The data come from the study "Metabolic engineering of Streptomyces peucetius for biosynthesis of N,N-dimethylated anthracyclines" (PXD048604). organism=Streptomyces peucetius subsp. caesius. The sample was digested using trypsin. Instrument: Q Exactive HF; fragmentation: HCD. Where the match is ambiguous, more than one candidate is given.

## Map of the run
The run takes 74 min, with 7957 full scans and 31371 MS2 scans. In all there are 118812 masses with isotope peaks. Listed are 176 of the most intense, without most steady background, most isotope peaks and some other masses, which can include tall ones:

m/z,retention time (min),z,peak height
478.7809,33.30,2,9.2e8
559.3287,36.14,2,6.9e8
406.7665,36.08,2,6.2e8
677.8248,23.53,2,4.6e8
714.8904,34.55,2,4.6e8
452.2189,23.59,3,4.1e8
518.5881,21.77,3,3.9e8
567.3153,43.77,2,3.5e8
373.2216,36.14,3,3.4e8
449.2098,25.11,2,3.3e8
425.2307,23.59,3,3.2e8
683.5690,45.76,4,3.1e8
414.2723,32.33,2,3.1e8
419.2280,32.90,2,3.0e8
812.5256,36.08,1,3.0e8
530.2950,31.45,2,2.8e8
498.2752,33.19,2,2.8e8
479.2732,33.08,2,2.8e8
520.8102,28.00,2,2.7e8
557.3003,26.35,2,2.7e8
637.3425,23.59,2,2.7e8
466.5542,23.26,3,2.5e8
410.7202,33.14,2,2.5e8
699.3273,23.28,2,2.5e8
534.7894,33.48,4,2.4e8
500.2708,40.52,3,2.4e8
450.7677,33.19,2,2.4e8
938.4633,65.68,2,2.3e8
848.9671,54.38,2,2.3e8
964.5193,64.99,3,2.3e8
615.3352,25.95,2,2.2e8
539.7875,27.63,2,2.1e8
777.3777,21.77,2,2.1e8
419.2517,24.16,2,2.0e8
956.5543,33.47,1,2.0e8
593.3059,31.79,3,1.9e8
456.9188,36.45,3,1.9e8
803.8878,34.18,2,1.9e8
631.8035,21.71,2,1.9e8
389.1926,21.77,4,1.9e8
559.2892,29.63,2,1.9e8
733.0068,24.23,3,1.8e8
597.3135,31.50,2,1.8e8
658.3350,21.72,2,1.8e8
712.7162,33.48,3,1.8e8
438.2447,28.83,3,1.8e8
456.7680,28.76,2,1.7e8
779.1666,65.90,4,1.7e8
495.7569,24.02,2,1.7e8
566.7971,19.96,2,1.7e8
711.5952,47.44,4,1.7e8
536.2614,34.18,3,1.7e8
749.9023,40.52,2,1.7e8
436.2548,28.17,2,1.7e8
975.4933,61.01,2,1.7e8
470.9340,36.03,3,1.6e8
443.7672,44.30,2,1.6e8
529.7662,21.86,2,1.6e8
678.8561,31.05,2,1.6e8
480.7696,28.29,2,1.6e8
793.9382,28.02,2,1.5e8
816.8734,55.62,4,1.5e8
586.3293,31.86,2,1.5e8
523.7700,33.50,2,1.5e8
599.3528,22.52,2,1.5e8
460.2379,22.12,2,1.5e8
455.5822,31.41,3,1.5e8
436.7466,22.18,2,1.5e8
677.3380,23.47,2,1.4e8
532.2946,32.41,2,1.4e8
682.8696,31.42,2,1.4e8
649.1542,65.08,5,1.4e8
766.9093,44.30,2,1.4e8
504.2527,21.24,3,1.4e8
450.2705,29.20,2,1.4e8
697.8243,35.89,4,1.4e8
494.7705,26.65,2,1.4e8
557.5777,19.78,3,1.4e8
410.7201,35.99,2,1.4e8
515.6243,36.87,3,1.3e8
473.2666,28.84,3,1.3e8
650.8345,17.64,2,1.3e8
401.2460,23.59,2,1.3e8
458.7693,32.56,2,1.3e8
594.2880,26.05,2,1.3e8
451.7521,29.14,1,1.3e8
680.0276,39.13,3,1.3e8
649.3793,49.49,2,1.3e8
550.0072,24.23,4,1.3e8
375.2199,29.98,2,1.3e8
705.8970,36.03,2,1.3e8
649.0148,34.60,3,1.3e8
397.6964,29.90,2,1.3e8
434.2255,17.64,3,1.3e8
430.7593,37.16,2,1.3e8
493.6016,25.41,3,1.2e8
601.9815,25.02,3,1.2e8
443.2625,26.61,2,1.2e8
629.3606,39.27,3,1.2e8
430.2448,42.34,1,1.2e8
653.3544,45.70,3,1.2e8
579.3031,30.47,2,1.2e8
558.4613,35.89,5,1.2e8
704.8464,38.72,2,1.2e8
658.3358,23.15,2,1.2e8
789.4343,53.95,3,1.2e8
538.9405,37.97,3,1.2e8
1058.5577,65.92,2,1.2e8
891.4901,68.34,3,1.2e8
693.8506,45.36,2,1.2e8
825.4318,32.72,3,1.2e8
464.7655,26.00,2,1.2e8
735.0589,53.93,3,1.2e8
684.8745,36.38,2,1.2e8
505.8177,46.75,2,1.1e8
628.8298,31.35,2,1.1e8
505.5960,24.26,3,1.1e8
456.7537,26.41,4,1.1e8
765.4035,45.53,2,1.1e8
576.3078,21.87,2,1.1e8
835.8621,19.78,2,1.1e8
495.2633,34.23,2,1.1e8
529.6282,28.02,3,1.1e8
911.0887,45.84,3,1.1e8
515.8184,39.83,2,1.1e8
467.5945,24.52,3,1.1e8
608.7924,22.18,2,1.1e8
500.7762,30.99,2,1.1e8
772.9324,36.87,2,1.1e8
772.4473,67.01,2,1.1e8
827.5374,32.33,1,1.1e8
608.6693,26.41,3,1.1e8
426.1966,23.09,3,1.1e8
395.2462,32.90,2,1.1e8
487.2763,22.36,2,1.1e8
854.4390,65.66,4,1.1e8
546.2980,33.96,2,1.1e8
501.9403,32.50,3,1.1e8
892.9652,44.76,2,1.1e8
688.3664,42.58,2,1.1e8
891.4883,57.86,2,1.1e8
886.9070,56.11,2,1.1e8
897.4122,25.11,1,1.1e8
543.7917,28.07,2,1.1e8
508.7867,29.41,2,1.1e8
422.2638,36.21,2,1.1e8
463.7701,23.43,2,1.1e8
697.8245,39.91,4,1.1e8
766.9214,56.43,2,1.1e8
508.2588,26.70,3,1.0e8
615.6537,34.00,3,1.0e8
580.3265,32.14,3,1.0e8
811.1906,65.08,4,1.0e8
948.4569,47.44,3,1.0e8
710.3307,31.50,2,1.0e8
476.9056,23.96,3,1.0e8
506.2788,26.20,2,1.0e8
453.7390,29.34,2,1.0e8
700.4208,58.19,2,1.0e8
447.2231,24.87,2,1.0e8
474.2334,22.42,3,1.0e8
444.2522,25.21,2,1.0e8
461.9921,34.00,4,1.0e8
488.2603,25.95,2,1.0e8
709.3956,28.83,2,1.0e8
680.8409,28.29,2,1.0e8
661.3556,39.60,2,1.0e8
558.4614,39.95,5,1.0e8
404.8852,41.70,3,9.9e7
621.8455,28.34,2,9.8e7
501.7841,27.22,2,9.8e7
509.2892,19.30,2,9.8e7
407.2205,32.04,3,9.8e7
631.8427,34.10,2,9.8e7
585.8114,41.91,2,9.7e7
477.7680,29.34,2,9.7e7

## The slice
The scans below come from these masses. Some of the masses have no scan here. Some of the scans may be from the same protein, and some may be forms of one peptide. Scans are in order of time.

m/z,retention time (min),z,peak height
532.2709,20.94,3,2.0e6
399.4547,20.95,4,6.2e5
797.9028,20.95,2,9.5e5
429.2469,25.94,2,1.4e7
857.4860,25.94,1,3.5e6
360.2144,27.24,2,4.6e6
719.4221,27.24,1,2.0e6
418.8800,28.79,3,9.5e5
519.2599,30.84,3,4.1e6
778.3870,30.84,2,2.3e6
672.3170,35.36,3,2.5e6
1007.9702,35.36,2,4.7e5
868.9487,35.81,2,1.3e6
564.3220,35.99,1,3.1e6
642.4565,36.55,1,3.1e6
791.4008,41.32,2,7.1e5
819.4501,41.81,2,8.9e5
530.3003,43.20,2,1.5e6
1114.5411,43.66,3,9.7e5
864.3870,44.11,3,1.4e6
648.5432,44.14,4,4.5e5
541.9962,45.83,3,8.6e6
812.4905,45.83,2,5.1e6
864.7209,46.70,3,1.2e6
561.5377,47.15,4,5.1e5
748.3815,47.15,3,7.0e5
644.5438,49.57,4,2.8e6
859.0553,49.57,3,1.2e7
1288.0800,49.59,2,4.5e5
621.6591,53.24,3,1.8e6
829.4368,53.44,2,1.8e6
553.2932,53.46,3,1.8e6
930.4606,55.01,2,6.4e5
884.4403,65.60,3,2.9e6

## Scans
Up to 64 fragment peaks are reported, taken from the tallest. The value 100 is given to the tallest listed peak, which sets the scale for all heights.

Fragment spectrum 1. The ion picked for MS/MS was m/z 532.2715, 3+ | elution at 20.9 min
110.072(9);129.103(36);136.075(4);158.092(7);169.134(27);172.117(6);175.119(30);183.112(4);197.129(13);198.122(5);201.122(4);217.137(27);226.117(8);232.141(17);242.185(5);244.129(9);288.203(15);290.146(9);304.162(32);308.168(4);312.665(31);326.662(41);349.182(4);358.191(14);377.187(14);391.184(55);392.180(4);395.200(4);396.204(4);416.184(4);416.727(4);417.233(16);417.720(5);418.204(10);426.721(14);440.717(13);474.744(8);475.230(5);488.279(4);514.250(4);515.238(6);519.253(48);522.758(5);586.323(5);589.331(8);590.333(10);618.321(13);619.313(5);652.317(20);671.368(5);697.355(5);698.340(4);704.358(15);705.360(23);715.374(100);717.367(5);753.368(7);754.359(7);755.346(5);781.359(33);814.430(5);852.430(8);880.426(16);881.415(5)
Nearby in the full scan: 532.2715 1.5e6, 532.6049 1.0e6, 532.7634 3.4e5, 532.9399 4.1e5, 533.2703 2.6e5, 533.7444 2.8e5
Assignment: SGDRVHEVPVTGEGR
Conf.: confident
Close rivals: none close
Identified fragments: 715.37 = y7; 391.18 = b7²⁺; 519.25 = y5; 326.66 = b6²⁺; 781.36 = b7; 175.12 = y1; 169.13 = internal-VP-CO; 652.32 = b6; 232.14 = y2; 880.43 = b8; 358.19 = y7²⁺; 618.32 = y6; 197.13 = internal-VP; 440.72 = b8²⁺; 418.20 = y4; 110.07 = immonium H; 852.43 = a8; 753.37 = a7; 158.09 = y1-NH3; 717.37 = y13-NH3²⁺; 349.18 = y7-H2O²⁺; 201.12 = internal-VT; 183.11 = internal-VT-H2O

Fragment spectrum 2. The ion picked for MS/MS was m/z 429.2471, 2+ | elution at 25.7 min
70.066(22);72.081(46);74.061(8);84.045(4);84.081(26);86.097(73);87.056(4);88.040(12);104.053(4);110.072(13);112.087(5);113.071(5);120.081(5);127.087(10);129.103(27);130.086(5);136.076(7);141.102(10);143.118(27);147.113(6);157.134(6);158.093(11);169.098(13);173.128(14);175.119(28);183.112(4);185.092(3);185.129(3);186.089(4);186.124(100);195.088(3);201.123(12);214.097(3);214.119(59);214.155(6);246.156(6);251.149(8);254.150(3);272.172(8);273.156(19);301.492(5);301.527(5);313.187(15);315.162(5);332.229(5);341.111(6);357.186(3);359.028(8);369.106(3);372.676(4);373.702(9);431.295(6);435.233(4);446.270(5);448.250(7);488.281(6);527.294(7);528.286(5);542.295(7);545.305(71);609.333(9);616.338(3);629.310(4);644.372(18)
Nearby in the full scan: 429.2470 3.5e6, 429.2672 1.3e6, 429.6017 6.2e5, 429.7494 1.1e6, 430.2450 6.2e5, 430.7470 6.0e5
Assignment: NVVPSVSR
Conf.: probable
Close rivals: none close
Source protein: Orotidine 5'-phosphate decarboxylase (pyrF, A0ABY6I2M1)
Identified fragments: 186.12 = a2; 545.31 = y5; 214.12 = b2; 72.08 = immonium V; 175.12 = y1; 70.07 = immonium P; 273.16 = y5²⁺; 644.37 = y6; 313.19 = b3; 158.09 = y1-NH3; 527.29 = y5-H2O; 448.25 = y4; 112.09 = immonium R-NH3; 87.06 = a1; 185.09 = internal-PS

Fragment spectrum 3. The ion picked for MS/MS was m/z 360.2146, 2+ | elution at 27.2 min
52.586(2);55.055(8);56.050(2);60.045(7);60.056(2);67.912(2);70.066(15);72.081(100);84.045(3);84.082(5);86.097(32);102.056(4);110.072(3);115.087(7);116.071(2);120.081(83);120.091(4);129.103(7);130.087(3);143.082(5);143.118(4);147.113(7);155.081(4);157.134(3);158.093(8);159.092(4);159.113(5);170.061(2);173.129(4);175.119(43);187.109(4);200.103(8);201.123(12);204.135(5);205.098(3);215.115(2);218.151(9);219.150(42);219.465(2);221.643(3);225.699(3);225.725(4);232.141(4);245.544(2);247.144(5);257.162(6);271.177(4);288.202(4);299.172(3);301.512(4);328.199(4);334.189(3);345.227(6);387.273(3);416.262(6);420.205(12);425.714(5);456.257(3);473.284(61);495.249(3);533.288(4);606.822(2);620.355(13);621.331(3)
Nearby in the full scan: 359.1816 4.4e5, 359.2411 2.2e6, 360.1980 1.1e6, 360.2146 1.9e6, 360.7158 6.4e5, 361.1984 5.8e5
Assignment: VFGAAVR
Conf.: confident
Close rivals: none close
Source protein: Orotidine 5'-phosphate decarboxylase (pyrF, A0ABY6I2M1)
Identified fragments: 72.08 = immonium V; 120.08 = immonium F; 473.28 = y5; 175.12 = y1; 219.15 = a2; 620.36 = y6; 200.10 = internal-GAA; 158.09 = y1-NH3; 115.09 = internal-AA-CO; 416.26 = y4; 257.16 = y2-NH3; 345.23 = y3; 143.08 = internal-AA; 247.14 = b2; 328.20 = y3-NH3; 456.26 = y5-NH3; 205.10 = internal-FG; 299.17 = internal-GAAV

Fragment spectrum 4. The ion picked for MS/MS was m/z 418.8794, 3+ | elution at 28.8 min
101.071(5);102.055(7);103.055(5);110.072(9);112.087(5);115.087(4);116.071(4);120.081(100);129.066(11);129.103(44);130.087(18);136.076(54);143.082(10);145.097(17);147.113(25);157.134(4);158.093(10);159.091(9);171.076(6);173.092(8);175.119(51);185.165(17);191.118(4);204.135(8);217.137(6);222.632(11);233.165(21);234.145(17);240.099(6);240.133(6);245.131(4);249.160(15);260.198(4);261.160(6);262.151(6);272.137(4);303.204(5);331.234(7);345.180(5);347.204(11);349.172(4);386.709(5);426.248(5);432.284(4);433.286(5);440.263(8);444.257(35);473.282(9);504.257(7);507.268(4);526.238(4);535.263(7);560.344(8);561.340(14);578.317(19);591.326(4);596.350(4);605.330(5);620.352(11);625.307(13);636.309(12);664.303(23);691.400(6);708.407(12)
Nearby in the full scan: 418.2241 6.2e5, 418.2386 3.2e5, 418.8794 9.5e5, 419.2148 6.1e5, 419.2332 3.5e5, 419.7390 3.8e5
Assignment: SRGYAEFPTAR
Conf.: likely
Close rivals: none close
Identified fragments: 120.08 = immonium F; 136.08 = immonium Y; 175.12 = y1; 444.26 = y4; 664.30 = b6; 636.31 = a6; 222.63 = y4²⁺; 347.20 = y3; 158.09 = y1-NH3; 102.06 = immonium E; 535.26 = b5; 112.09 = immonium R-NH3; 426.25 = y4-H2O; 507.27 = a5; 591.33 = y5

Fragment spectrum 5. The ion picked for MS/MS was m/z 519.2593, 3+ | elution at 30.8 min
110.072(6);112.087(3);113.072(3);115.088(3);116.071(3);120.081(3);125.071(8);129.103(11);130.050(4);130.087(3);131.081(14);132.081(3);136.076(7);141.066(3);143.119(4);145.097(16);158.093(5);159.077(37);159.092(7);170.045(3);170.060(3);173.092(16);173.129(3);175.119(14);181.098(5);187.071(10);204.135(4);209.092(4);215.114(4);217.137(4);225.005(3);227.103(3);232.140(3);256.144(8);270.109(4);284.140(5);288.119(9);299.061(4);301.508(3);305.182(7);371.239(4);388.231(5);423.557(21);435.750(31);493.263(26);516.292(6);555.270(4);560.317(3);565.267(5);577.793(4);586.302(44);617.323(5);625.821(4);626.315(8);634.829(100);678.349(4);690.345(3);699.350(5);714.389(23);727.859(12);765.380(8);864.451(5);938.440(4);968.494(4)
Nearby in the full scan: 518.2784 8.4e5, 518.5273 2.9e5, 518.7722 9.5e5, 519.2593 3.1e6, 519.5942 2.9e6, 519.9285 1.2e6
Assignment: TGEPWDRPTGAGVGR
Conf.: confident
Close rivals: none close
Source protein: Phosphoglucosamine mutase (glmM, A0ABY6ID33)
Identified fragments: 634.83 = y12²⁺; 586.30 = y11²⁺; 159.08 = b2; 435.75 = y9²⁺; 493.26 = y10²⁺; 714.39 = y8; 423.56 = y12³⁺; 131.08 = a2; 175.12 = y1; 727.86 = y14²⁺; 187.07 = internal-GE; 288.12 = b3; 256.14 = internal-PW-CO; 626.32 = y12-NH3²⁺; 159.09 = immonium W; 516.29 = y6; 158.09 = y1-NH3; 388.23 = y4; 284.14 = internal-PW; 699.35 = y13²⁺; 968.49 = y10-NH3; 270.11 = b3-H2O; 625.82 = y12-H2O²⁺; 555.27 = internal-PWDR; 577.79 = y11-NH3²⁺; 209.09 = internal-EP-H2O; 215.11 = y2-NH3; 690.35 = y13-H2O²⁺; 141.07 = b2-H2O; 232.14 = y2; 112.09 = immonium R-NH3; 227.10 = internal-EP

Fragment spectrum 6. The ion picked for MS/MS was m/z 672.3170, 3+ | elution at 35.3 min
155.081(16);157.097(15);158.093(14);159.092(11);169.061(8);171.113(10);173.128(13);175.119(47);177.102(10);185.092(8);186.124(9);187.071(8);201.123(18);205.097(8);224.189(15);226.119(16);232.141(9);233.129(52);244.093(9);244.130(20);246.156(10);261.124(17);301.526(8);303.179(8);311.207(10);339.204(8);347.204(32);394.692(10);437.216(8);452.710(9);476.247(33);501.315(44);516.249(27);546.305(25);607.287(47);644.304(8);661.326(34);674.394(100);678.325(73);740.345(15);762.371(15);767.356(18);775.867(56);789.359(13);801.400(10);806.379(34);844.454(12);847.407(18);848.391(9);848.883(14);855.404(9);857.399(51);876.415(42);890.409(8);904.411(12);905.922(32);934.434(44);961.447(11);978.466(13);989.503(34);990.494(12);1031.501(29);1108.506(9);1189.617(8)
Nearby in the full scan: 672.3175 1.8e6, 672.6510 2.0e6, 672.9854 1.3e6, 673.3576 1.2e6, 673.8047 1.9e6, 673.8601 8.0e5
Assignment: FGPYASREEATQAMETAR
Conf.: confident
Close rivals: none close
Identified fragments: 678.33 = y6; 775.87 = y14²⁺; 233.13 = internal-PY-CO; 857.40 = y15²⁺; 607.29 = y5; 175.12 = y1; 934.43 = y17²⁺; 806.38 = y7; 476.25 = y4; 905.92 = y16²⁺; 347.20 = y3; 767.36 = y14-NH3²⁺; 261.12 = internal-PY; 155.08 = internal-GP; 740.35 = y13²⁺; 848.88 = y15-NH3²⁺; 158.09 = y1-NH3; 978.47 = y9; 789.36 = y7-NH3; 961.45 = y9-NH3; 394.69 = y7-H2O²⁺; 177.10 = a2; 246.16 = y2; 848.39 = y15-H2O²⁺; 1108.51 = b10; 890.41 = b8-H2O; 205.10 = b2

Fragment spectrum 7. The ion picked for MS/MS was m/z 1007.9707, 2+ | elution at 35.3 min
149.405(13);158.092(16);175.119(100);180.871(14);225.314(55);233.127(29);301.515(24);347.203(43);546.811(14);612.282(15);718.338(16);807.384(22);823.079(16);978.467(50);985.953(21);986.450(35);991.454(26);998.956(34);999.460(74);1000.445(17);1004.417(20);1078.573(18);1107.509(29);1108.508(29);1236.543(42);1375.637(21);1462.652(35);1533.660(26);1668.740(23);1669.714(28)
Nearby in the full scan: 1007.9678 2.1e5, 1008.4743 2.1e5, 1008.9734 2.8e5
The same neutral mass as scan 6, in a different charge state and at about the same time. Shared peaks include scan 6's b10, y1, y3 and y9.
Assignment: FGPYASREEATQAMETAR
Conf.: probable
Close rivals: none close
Identified fragments: 175.12 = y1; 999.46 = p-NH3²⁺; 978.47 = y9; 347.20 = y3; 1236.54 = y11; 1462.65 = y13-NH3; 998.96 = p-H2O²⁺; 1108.51 = b10; 1107.51 = y10; 1668.74 = b15; 1375.64 = y12-NH3; 158.09 = y1-NH3

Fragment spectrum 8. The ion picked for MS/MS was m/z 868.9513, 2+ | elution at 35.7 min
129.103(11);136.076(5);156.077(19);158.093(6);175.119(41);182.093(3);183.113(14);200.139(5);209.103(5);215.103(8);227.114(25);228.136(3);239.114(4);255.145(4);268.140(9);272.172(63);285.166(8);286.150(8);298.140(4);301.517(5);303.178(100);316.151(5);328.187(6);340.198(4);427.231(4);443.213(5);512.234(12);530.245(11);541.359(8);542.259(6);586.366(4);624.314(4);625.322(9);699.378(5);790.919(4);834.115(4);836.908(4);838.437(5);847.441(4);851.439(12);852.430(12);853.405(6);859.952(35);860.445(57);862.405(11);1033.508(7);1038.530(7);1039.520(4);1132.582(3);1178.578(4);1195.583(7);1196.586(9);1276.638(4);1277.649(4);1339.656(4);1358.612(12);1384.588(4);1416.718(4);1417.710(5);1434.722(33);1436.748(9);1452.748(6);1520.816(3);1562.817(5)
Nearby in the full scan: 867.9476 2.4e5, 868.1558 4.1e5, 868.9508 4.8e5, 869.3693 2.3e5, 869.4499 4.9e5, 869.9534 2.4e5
Assignment: QRLTAESVTLGYDQR
Conf.: probable
Close rivals: none close
Identified fragments: 303.18 = y2; 860.45 = p-NH3²⁺; 175.12 = y1; 859.95 = p-H2O²⁺; 1434.72 = b13; 852.43 = y7; 268.14 = b2-NH3; 286.15 = y2-NH3; 285.17 = b2; 1038.53 = y9; 1452.75 = y13; 158.09 = y1-NH3; 1417.71 = b13-NH3; 316.15 = internal-ESV; 136.08 = immonium Y; 699.38 = b6; 298.14 = internal-ESV-H2O; 1416.72 = b13-H2O; 1339.66 = y12

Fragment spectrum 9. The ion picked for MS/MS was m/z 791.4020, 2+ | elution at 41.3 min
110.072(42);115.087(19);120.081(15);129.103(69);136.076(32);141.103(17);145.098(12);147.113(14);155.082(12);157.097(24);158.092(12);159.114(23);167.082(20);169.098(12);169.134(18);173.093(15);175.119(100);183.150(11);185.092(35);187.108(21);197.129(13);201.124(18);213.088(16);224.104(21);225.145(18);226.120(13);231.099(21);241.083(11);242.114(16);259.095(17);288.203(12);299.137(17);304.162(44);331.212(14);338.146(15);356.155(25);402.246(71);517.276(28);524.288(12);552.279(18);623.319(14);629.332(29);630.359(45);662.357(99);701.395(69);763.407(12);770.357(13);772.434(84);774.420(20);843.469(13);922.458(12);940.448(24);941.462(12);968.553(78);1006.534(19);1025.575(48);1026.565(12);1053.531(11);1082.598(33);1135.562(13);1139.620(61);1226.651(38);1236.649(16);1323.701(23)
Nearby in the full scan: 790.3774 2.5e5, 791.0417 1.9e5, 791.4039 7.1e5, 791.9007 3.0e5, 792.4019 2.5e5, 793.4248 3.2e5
Assignment: EEPSGGGPVAALDAGVR
Conf.: confident
Close rivals: none close
Identified fragments: 175.12 = y1; 662.36 = y15²⁺; 772.43 = y8; 968.55 = y10; 402.25 = y4; 129.10 = internal-GV-CO; 701.40 = y7; 1139.62 = y13; 1025.58 = y11; 630.36 = y6; 1226.65 = y14; 185.09 = internal-PS; 1082.60 = y12; 517.28 = y5; 356.16 = internal-PSGGG; 157.10 = internal-GV; 1323.70 = y15; 224.10 = internal-PSG-H2O; 231.10 = a2; 167.08 = internal-PS-H2O; 169.13 = internal-PV-CO; 259.10 = b2; 299.14 = internal-PSGG; 242.11 = internal-PSG; 331.21 = y3; 197.13 = internal-PV; 155.08 = internal-GP; 158.09 = y1-NH3; 241.08 = b2-H2O

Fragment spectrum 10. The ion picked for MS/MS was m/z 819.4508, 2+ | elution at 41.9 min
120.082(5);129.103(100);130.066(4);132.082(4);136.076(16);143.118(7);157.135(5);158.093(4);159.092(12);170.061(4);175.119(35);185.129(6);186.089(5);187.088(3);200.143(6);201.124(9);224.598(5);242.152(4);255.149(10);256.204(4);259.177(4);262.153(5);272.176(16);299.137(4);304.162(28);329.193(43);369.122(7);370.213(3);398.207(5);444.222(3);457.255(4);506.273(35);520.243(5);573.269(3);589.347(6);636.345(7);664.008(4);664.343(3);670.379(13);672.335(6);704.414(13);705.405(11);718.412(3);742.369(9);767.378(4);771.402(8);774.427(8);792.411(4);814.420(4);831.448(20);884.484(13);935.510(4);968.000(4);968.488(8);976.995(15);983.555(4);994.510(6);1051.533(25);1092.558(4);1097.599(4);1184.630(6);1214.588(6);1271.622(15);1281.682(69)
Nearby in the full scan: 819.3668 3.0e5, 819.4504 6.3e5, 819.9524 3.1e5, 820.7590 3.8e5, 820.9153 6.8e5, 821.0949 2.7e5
Assignment: DLKPSNVLVVEDGPR
Conf.: confident
Close rivals: none close
Source protein: PQQ-binding-like beta-propeller repeat protein (OGH68_15595, A0ABY6I9Y1)
Identified fragments: 1281.68 = y12; 329.19 = y3; 175.12 = y1; 272.18 = y2; 884.48 = y8; 255.15 = y2-NH3; 201.12 = a2; 771.40 = y7; 1184.63 = y11; 672.34 = y6; 398.21 = internal-PSNV; 158.09 = y1-NH3; 299.14 = internal-PSN; 983.56 = y9; 1097.60 = y10; 444.22 = y4; 573.27 = y5

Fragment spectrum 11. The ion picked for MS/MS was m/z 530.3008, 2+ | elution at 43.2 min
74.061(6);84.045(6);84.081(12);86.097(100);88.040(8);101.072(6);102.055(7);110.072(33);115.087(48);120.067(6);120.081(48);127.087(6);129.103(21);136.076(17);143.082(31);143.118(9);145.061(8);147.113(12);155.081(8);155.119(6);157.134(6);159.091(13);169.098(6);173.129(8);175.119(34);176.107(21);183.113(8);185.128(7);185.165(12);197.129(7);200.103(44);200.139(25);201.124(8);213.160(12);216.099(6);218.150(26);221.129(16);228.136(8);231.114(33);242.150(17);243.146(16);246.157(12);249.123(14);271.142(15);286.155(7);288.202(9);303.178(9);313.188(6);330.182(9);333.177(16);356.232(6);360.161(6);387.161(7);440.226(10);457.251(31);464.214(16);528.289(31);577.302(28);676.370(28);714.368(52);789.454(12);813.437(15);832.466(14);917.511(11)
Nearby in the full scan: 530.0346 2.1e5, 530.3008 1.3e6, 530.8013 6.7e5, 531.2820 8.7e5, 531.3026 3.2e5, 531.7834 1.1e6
Assignment: AAGALVLMDAK
Conf.: confident
Close rivals: none close
Source protein: Orotidine 5'-phosphate decarboxylase (pyrF, A0ABY6I2M1)
Identified fragments: 86.10 = immonium L/I; 115.09 = a2; 200.10 = b3; 143.08 = b2; 577.30 = y5; 676.37 = y6; 218.15 = y2; 200.14 = y2-H2O; 129.10 = y1-H2O; 242.15 = internal-GAL; 243.15 = a4; 333.18 = y3; 464.21 = y4; 271.14 = b4; 147.11 = y1; 789.45 = y7; 84.08 = immonium K-NH3; 917.51 = y9; 201.12 = y2-NH3; 88.04 = immonium D; 313.19 = internal-AGAL; 360.16 = internal-LMD
Probably co-isolated: FTVWAPNAR, charge 2, m/z 531.28; its peaks: 175.12 = y1; 246.16 = y2; 249.12 = b2; 457.25 = y4; 528.29 = y5; 714.37 = y6; 813.44 = y7

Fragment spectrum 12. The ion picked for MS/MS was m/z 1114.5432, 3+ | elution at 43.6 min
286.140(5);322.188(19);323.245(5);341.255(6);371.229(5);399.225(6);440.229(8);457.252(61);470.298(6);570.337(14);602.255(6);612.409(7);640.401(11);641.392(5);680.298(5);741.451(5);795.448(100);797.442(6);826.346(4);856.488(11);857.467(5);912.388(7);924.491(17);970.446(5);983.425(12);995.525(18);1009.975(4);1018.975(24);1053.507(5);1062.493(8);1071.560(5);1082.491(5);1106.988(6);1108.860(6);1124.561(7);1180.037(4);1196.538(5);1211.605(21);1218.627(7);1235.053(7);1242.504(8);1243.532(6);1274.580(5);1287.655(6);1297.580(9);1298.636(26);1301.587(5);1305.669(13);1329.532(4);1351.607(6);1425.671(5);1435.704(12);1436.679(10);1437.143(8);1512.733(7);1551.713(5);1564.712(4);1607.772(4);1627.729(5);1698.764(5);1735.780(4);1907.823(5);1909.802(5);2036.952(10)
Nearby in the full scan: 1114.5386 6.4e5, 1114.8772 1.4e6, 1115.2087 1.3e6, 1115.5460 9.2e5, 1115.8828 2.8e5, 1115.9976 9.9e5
Assignment: KIVEGLTDQSFSPGFGNEHSSEAEPGALPQGR
Conf.: confident
Close rivals: none close
Identified fragments: 795.45 = y8; 457.25 = y4; 1298.64 = y13; 1018.98 = y20²⁺; 1211.61 = y12; 995.53 = y10; 924.49 = y9; 570.34 = y5; 1305.67 = b12; 1435.70 = y14; 856.49 = b8; 640.40 = b6; 2036.95 = y20; 1436.68 = y28²⁺; 1062.49 = y21²⁺; 440.23 = y4-NH3; 612.41 = a6; 1218.63 = b11; 1124.56 = y11; 1235.05 = y24-NH3²⁺; 341.26 = b3; 1351.61 = y26²⁺; 470.30 = b4; 602.26 = internal-PGFGNE; 1287.66 = b12-H2O; 1108.86 = p-NH3³⁺; 399.23 = internal-IVEG; 323.25 = b3-H2O; 286.14 = internal-VEG; 970.45 = y19²⁺; 741.45 = b7; 371.23 = b7²⁺; 1071.56 = b10; 1009.98 = y20-H2O²⁺; 1735.78 = y17

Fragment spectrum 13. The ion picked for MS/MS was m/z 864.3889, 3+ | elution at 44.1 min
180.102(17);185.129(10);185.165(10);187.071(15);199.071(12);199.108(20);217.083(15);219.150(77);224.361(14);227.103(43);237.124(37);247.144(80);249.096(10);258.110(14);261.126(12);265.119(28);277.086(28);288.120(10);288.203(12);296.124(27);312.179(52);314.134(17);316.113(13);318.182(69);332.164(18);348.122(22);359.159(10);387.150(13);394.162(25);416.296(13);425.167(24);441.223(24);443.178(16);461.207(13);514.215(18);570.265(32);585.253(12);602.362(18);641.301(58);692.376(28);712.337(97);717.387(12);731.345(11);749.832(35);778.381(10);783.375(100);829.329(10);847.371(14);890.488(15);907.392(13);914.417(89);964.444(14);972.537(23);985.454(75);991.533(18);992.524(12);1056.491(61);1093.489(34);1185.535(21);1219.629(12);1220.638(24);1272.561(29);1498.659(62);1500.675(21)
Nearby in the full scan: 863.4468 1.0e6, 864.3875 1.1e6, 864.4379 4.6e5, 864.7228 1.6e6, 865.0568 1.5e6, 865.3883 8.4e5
Assignment: FVALM(ox)EAGEEPESEAAMAAAEEHR
Conf.: confident
Close rivals: none close
Identified fragments: 783.38 = y7; 712.34 = y6; 914.42 = y8; 247.14 = b2; 219.15 = a2; 985.45 = y9; 318.18 = b3; 1498.66 = y14; 1056.49 = y10; 641.30 = y5; 312.18 = y2; 227.10 = internal-EP; 749.83 = y14²⁺; 1093.49 = b10; 570.27 = y4; 1272.56 = y12; 277.09 = internal-M(ox)E; 296.12 = internal-PES-H2O; 441.22 = y3; 348.12 = internal-M(ox)EA; 1185.54 = y11; 199.11 = internal-EP-CO; 514.22 = internal-PESEA; 332.16 = internal-ALM(ox); 314.13 = internal-PES; 443.18 = internal-EPES; 217.08 = internal-ES; 187.07 = internal-GE; 964.44 = b9; 258.11 = internal-EAG; 316.11 = internal-GEE; 907.39 = y17²⁺; 461.21 = internal-ALM(ox)E; 387.15 = internal-EAGE; 199.07 = internal-ES-H2O; 585.25 = internal-PESEAA; 261.13 = internal-LM(ox); 288.12 = internal-SEA; 185.13 = internal-AL; 359.16 = internal-SEAA; 778.38 = b7

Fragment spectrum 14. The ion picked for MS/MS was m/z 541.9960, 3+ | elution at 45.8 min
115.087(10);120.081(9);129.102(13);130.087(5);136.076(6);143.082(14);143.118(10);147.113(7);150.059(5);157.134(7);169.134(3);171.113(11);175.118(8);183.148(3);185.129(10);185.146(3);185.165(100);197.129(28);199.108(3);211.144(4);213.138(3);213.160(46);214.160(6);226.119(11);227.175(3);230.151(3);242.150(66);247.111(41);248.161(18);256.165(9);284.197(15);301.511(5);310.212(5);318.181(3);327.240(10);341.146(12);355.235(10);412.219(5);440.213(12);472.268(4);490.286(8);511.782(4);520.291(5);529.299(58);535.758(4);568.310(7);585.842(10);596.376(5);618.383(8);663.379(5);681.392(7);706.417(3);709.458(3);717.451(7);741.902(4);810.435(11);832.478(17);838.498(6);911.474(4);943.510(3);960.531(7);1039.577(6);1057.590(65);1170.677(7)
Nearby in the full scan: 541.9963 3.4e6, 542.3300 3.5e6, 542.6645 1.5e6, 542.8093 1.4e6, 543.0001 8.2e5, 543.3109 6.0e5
Assignment: VLAAVLPQDVKLETK
Conf.: confident
Close rivals: none close
Identified fragments: 185.17 = a2; 242.15 = internal-AAV; 1057.59 = y9; 529.30 = y9²⁺; 213.16 = b2; 248.16 = y2; 832.48 = y7; 284.20 = b3; 143.08 = internal-AA; 129.10 = y1-H2O; 341.15 = internal-PQD; 440.21 = internal-PQDV; 171.11 = internal-AV; 226.12 = internal-PQ; 115.09 = internal-AA-CO; 355.24 = b4; 185.13 = internal-LA; 143.12 = internal-AV-CO; 327.24 = a4; 585.84 = y10²⁺; 256.17 = internal-LAA; 618.38 = y5; 490.29 = y4; 568.31 = internal-PQDVK; 147.11 = y1; 681.39 = internal-PQDVKL; 157.13 = internal-LA-CO; 960.53 = y8; 1170.68 = y10; 717.45 = y6; 1039.58 = y9-H2O; 310.21 = internal-VLP; 520.29 = y9-H2O²⁺; 130.09 = y1-NH3; 211.14 = internal-LP; 183.15 = internal-LP-CO; 943.51 = y8-NH3; 230.15 = y2-H2O; 706.42 = y13²⁺

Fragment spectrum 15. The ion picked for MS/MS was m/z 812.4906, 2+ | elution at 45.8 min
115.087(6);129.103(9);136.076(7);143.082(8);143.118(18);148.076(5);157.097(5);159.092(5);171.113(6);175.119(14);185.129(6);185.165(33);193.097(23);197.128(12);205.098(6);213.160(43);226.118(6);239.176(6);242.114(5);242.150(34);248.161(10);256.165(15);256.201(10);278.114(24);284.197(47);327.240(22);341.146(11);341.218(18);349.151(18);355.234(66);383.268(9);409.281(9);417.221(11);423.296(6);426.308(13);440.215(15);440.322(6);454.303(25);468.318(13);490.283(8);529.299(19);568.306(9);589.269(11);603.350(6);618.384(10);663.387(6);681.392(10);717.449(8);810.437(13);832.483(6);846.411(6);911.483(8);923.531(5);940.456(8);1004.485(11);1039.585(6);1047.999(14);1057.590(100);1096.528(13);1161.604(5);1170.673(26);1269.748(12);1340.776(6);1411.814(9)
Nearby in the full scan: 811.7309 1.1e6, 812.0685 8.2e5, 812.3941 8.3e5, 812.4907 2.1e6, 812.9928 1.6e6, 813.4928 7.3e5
The same neutral mass as scan 14, at another charge and at about the same time. Recurring here: that scan's y2, y4, y5, y6, y7, y9, y9²⁺ and y10.
Assignment: VLAAVLPQDVKLETK
Conf.: confident
Close rivals: none close
Identified fragments: 1057.59 = y9; 355.23 = b4; 284.20 = b3; 213.16 = b2; 242.15 = internal-AAV; 185.17 = a2; 1170.67 = y10; 454.30 = b5; 327.24 = a4; 529.30 = y9²⁺; 143.12 = internal-AV-CO; 440.22 = internal-PQDV; 256.17 = internal-LAA; 426.31 = a5; 1269.75 = y11; 341.15 = internal-PQD; 618.38 = y5; 256.20 = a3; 681.39 = internal-PQDVKL; 248.16 = y2; 568.31 = internal-PQDVK; 129.10 = y1-H2O; 1411.81 = y13; 490.28 = y4; 717.45 = y6; 143.08 = internal-AA; 185.13 = internal-LA; 832.48 = y7; 226.12 = internal-PQ; 1039.59 = y9-H2O; 171.11 = internal-AV; 115.09 = internal-AA-CO; 1340.78 = y12

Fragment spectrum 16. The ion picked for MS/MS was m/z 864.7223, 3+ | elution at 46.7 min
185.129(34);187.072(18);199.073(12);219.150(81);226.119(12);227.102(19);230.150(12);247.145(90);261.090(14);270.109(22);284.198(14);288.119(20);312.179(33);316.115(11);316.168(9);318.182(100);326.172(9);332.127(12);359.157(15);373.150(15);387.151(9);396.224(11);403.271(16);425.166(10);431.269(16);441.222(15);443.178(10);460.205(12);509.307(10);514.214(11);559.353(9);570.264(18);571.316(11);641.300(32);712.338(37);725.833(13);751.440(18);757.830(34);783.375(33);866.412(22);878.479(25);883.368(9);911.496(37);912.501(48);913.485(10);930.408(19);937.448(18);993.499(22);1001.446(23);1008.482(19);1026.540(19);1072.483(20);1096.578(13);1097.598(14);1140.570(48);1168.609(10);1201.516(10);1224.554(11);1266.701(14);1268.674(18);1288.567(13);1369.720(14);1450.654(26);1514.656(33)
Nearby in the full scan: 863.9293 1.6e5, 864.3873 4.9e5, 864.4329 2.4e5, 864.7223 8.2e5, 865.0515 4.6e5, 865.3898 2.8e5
Assignment: FVALMEAGEEPESEAAM(ox)AAAEEHR at M+1
Conf.: confident
Close rivals: none close
Identified fragments: 318.18 = b3; 247.15 = b2; 219.15 = a2; 712.34 = y6; 757.83 = y14²⁺; 185.13 = internal-AL; 783.38 = y7; 1514.66 = y14; 312.18 = y2; 641.30 = y5; 1450.65 = y14-CH4SO; 1001.45 = y9; 866.41 = y8-CH4SO; 270.11 = internal-SEA-H2O; 288.12 = internal-SEA; 1072.48 = y10; 1008.48 = y10-CH4SO; 227.10 = internal-EP; 930.41 = y8; 187.07 = internal-GE; 570.26 = y4; 937.45 = y9-CH4SO; 431.27 = b4; 403.27 = a4; 441.22 = y3; 359.16 = internal-SEAA; 284.20 = internal-VAL; 261.09 = internal-ME; 725.83 = y14-CH4SO²⁺; 1288.57 = y12; 332.13 = internal-MEA; 316.12 = internal-GEE; 514.21 = internal-PESEA; 1224.55 = y12-CH4SO; 443.18 = internal-EPES; 1201.52 = y11; 387.15 = internal-EAGE; 316.17 = internal-ALM

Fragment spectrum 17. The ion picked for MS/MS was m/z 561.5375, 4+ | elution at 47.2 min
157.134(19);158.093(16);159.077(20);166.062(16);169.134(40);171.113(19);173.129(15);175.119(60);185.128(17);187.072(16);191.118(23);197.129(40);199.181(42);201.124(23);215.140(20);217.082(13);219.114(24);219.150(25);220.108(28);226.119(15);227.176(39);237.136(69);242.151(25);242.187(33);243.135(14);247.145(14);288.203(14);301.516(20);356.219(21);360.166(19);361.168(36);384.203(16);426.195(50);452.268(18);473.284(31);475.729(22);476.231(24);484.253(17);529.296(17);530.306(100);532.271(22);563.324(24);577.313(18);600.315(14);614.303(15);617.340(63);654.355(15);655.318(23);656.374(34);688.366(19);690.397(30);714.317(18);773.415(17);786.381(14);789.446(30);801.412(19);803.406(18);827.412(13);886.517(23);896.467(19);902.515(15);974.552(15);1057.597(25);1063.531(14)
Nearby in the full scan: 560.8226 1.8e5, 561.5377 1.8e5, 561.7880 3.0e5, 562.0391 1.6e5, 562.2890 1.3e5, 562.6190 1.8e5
Assignment: VHFGSADHVLYTLDASGGQLR
Conf.: confident
Close rivals: none close
Source protein: PQQ-binding-like beta-propeller repeat protein (OGH68_15595, A0ABY6I9Y1)
Identified fragments: 530.31 = y5; 237.14 = b2; 617.34 = y6; 175.12 = y1; 426.20 = b8²⁺; 473.28 = y4; 476.23 = b9²⁺ isotope; 655.32 = b12-H2O²⁺; 532.27 = b10²⁺; 475.73 = b9²⁺; 803.41 = y8; 714.32 = b7; 158.09 = y1-NH3; 384.20 = b3; 600.32 = y6-NH3; 786.38 = y8-NH3; 288.20 = y2; 1063.53 = b10

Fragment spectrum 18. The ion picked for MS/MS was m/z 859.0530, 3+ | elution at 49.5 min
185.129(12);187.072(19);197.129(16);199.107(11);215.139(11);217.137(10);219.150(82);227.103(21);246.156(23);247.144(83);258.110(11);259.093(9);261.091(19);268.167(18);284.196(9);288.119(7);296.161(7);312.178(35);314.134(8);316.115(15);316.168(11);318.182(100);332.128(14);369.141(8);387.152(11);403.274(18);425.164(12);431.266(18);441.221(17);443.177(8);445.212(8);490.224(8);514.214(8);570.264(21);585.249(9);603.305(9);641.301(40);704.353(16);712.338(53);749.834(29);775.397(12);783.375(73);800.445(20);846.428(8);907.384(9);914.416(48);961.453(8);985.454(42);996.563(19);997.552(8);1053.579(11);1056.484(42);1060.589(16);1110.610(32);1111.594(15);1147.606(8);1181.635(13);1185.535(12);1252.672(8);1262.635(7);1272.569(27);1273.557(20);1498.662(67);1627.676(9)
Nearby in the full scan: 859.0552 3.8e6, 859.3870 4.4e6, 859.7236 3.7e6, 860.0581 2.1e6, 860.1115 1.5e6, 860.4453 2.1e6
Relative to scan 13, the neutral mass is about 16.01 Da lighter. Recurring here: that scan's y8, y9, y10, y11, y12, y14, y14²⁺ and y17²⁺.
Assignment: FVALMEAGEEPESEAAMAAAEEHR
Conf.: confident
Close rivals: none close
Identified fragments: 318.18 = b3; 247.14 = b2; 219.15 = a2; 783.38 = y7; 1498.66 = y14; 712.34 = y6; 914.42 = y8; 985.45 = y9; 1056.48 = y10; 641.30 = y5; 312.18 = y2; 749.83 = y14²⁺; 1272.57 = y12; 227.10 = internal-EP; 570.26 = y4; 187.07 = internal-GE; 261.09 = internal-ME; 431.27 = b4; 403.27 = a4; 441.22 = y3; 316.12 = internal-GEE; 332.13 = internal-MEA; 1185.54 = y11; 185.13 = internal-AL; 258.11 = internal-EAG; 387.15 = internal-EAGE; 316.17 = internal-ALM; 199.11 = internal-EP-CO; 585.25 = internal-PESEAA; 259.09 = internal-EE; 907.38 = y17²⁺; 284.20 = internal-VAL; 443.18 = internal-EPES; 314.13 = internal-PES; 445.21 = internal-ALME; 514.21 = internal-PESEA; 288.12 = internal-SEA

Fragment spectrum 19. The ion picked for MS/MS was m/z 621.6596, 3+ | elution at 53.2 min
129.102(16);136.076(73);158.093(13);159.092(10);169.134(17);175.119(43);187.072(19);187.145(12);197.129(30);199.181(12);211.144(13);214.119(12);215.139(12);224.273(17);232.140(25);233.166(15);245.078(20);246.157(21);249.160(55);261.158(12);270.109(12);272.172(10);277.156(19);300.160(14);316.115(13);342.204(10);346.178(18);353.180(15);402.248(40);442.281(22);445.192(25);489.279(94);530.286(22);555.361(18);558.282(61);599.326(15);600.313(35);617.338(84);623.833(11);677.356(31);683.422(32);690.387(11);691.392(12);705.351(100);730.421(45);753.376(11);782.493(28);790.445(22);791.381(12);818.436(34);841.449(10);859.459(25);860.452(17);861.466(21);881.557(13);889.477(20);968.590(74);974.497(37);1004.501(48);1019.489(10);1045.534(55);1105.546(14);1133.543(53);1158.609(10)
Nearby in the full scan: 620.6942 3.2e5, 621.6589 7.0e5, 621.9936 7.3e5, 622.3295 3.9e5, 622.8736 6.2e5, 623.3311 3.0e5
Assignment: RAGC(cam)LFIADEIQSGLGR
Conf.: confident
Close rivals: none close
Identified fragments: 705.35 = b6; 489.28 = y5; 617.34 = y6; 558.28 = b5; 1045.53 = y10; 1133.54 = b10; 1004.50 = b9; 730.42 = y7; 175.12 = y1; 402.25 = y4; 974.50 = y9; 600.31 = y6-NH3; 818.44 = b7; 677.36 = a6; 232.14 = y2; 859.46 = y8; 790.45 = a7; 530.29 = a5; 245.08 = internal-DE; 889.48 = b8; 187.07 = internal-AD; 353.18 = b6²⁺; 599.33 = y6-H2O; 233.17 = internal-LF-CO; 1105.55 = a10; 158.09 = y1-NH3; 316.12 = internal-ADE; 261.16 = internal-LF; 841.45 = y8-H2O; 1158.61 = y11

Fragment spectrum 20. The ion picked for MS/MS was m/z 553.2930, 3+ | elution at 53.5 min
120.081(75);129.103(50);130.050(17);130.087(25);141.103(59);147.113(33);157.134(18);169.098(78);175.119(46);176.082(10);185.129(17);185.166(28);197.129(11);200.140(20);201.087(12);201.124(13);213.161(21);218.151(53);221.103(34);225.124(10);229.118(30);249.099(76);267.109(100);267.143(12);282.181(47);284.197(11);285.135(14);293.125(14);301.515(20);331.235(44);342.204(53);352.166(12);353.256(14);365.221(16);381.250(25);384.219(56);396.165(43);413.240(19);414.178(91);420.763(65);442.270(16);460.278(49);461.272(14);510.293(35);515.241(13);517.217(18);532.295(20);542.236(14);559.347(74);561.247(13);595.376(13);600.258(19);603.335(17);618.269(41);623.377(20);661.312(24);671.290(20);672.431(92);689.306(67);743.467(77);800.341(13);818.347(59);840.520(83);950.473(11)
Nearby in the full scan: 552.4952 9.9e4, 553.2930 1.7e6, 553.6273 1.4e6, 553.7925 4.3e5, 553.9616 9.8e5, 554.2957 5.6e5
Assignment: EHFFGAEPALVELAK
Conf.: confident
Close rivals: none close
Identified fragments: 267.11 = b2; 672.43 = y6; 414.18 = b3; 840.52 = y8; 169.10 = internal-PA; 743.47 = y7; 249.10 = b2-H2O; 120.08 = immonium F; 559.35 = y5; 689.31 = b6; 420.76 = y8²⁺; 141.10 = internal-PA-CO; 818.35 = b7; 342.20 = internal-LVE; 218.15 = y2; 129.10 = y1-H2O; 460.28 = y4; 282.18 = internal-PAL; 331.24 = y3; 396.17 = b3-H2O; 618.27 = b5; 510.29 = internal-PALVE; 147.11 = y1; 229.12 = internal-VE; 185.17 = internal-LV-CO; 381.25 = internal-PALV; 130.09 = y1-NH3; 661.31 = a6; 213.16 = internal-LV; 200.14 = y2-H2O; 671.29 = b6-H2O; 623.38 = internal-PALVEL; 600.26 = b5-H2O; 413.24 = internal-ALVE; 157.13 = internal-AL-CO; 185.13 = internal-AL; 442.27 = y4-H2O; 285.14 = internal-HF; 800.34 = b7-H2O; 561.25 = b4; 201.12 = y2-NH3; 201.09 = internal-AE; 352.17 = internal-FFG; 284.20 = internal-ALV

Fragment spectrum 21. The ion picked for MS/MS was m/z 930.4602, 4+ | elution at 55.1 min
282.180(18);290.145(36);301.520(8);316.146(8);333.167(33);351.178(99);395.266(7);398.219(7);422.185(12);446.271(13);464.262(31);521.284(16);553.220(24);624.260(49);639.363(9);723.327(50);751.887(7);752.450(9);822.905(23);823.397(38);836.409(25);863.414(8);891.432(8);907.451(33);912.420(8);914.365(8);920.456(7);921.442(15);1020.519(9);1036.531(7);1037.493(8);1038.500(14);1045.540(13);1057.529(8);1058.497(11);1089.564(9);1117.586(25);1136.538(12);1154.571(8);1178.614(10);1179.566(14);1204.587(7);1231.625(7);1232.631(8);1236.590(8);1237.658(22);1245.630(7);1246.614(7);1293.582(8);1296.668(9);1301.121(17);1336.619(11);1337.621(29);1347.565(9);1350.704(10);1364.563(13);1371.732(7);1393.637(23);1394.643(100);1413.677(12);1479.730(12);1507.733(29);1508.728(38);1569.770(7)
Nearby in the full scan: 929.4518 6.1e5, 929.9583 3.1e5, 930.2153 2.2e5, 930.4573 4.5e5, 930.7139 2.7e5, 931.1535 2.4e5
Assignment: FLHAGLLGSQAAAPQEQHTAVDDNEPIAIVAMSC(cam)R at M+1
Conf.: probable
Close rivals: none close
Identified fragments: 723.33 = y6; 624.26 = y5; 907.45 = y8; 836.41 = y7; 1117.59 = y10; 553.22 = y4; 1237.66 = b13; 282.18 = internal-PIA; 1301.12 = b25²⁺; 1179.57 = b23²⁺; 422.19 = y3; 1020.52 = y9; 752.45 = b7; 639.36 = b6; 1236.59 = b24²⁺; 398.22 = b3; 1246.61 = y11; 920.46 = b18-NH3²⁺; 395.27 = internal-PIAI

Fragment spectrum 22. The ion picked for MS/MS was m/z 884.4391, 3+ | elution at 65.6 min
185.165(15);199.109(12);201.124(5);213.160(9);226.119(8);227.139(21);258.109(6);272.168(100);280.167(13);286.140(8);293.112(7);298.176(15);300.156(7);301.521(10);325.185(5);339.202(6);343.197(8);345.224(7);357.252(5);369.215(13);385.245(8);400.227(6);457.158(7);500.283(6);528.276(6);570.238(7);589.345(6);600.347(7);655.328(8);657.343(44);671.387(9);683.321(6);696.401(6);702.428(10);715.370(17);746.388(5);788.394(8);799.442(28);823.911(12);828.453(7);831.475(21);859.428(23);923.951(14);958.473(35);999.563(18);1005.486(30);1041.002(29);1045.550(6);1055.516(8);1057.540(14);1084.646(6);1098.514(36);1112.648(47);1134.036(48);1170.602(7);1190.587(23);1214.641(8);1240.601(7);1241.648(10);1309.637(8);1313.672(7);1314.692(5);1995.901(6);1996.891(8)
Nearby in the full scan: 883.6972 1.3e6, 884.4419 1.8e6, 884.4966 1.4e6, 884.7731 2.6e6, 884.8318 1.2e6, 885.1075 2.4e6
Assignment: TAVIADAYEAAFDAAVSADERIEPR
Conf.: probable
Close rivals: none close
Identified fragments: 272.17 = y2; 1134.04 = y21²⁺; 657.34 = y12²⁺; 1098.51 = y20²⁺; 1005.49 = b10; 1041.00 = y19²⁺; 799.44 = y6; 859.43 = y16²⁺; 1190.59 = b23²⁺; 185.17 = internal-VI-CO; 923.95 = y17²⁺; 823.91 = y15²⁺; 213.16 = internal-VI; 385.25 = b4; 1055.52 = y9-NH3; 788.39 = y14²⁺; 300.16 = internal-IAD; 1313.67 = y12; 293.11 = internal-YE; 528.28 = internal-ERIE; 400.23 = y6²⁺; 258.11 = internal-ADA; 357.25 = a4
Probably co-isolated: HGPLALIEPALPTVAIVPDDELLEK, charge 3, m/z 884.16; its peaks: 589.35 = b6; 702.43 = b7; 831.48 = b8; 958.47 = y8; 999.56 = b10; 1057.54 = y9; 1112.65 = b11

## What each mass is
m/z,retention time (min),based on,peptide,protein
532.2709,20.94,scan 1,SGDRVHEVPVTGEGR,-
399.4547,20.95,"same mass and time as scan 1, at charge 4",SGDRVHEVPVTGEGR,-
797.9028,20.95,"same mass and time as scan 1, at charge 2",SGDRVHEVPVTGEGR,-
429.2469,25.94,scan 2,NVVPSVSR,pyrF
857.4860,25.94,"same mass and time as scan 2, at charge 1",NVVPSVSR,pyrF
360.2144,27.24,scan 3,VFGAAVR,pyrF
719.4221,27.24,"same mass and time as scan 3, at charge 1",VFGAAVR,pyrF
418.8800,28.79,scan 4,SRGYAEFPTAR (uncertain),-
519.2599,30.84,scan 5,TGEPWDRPTGAGVGR,glmM
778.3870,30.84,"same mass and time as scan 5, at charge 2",TGEPWDRPTGAGVGR,glmM
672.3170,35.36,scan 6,FGPYASREEATQAMETAR,-
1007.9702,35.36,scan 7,FGPYASREEATQAMETAR,-
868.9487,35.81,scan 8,QRLTAESVTLGYDQR,-
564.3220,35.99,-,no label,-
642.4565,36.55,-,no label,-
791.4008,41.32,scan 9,EEPSGGGPVAALDAGVR,-
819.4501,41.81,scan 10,DLKPSNVLVVEDGPR,PQQ-binding-like beta-propeller repeat protein (A0ABY6I9Y1)
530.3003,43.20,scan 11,AAGALVLMDAK,pyrF
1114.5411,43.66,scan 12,KIVEGLTDQSFSPGFGNEHSSEAEPGALPQGR,-
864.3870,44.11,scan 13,FVALM(ox)EAGEEPESEAAMAAAEEHR,-
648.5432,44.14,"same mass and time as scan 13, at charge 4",FVALM(ox)EAGEEPESEAAMAAAEEHR,-
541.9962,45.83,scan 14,VLAAVLPQDVKLETK,-
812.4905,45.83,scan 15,VLAAVLPQDVKLETK,-
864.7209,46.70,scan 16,FVALMEAGEEPESEAAM(ox)AAAEEHR at M+1,-
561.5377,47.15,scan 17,VHFGSADHVLYTLDASGGQLR,PQQ-binding-like beta-propeller repeat protein (A0ABY6I9Y1)
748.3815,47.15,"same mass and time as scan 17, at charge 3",VHFGSADHVLYTLDASGGQLR,PQQ-binding-like beta-propeller repeat protein (A0ABY6I9Y1)
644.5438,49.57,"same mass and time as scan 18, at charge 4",FVALMEAGEEPESEAAMAAAEEHR,-
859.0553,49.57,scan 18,FVALMEAGEEPESEAAMAAAEEHR,-
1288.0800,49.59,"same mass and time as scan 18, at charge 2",FVALMEAGEEPESEAAMAAAEEHR,-
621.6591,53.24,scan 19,RAGC(cam)LFIADEIQSGLGR,-
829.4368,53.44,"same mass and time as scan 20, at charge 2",EHFFGAEPALVELAK,-
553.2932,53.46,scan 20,EHFFGAEPALVELAK,-
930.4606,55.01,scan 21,FLHAGLLGSQAAAPQEQHTAVDDNEPIAIVAMSC(cam)R at M+1,-
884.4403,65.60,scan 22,TAVIADAYEAAFDAAVSADERIEPR,-

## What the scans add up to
- Scans 2, 3 and 11: 3 peptides of Orotidine 5'-phosphate decarboxylase (pyrF, A0ABY6I2M1). These scans cover residues 89-99 and 236-250 of its 280 residues.
- Scans 10 and 17: 2 peptides of PQQ-binding-like beta-propeller repeat protein (OGH68_15595, A0ABY6I9Y1). These scans cover residues 137-151 and 719-739 of its 784 residues.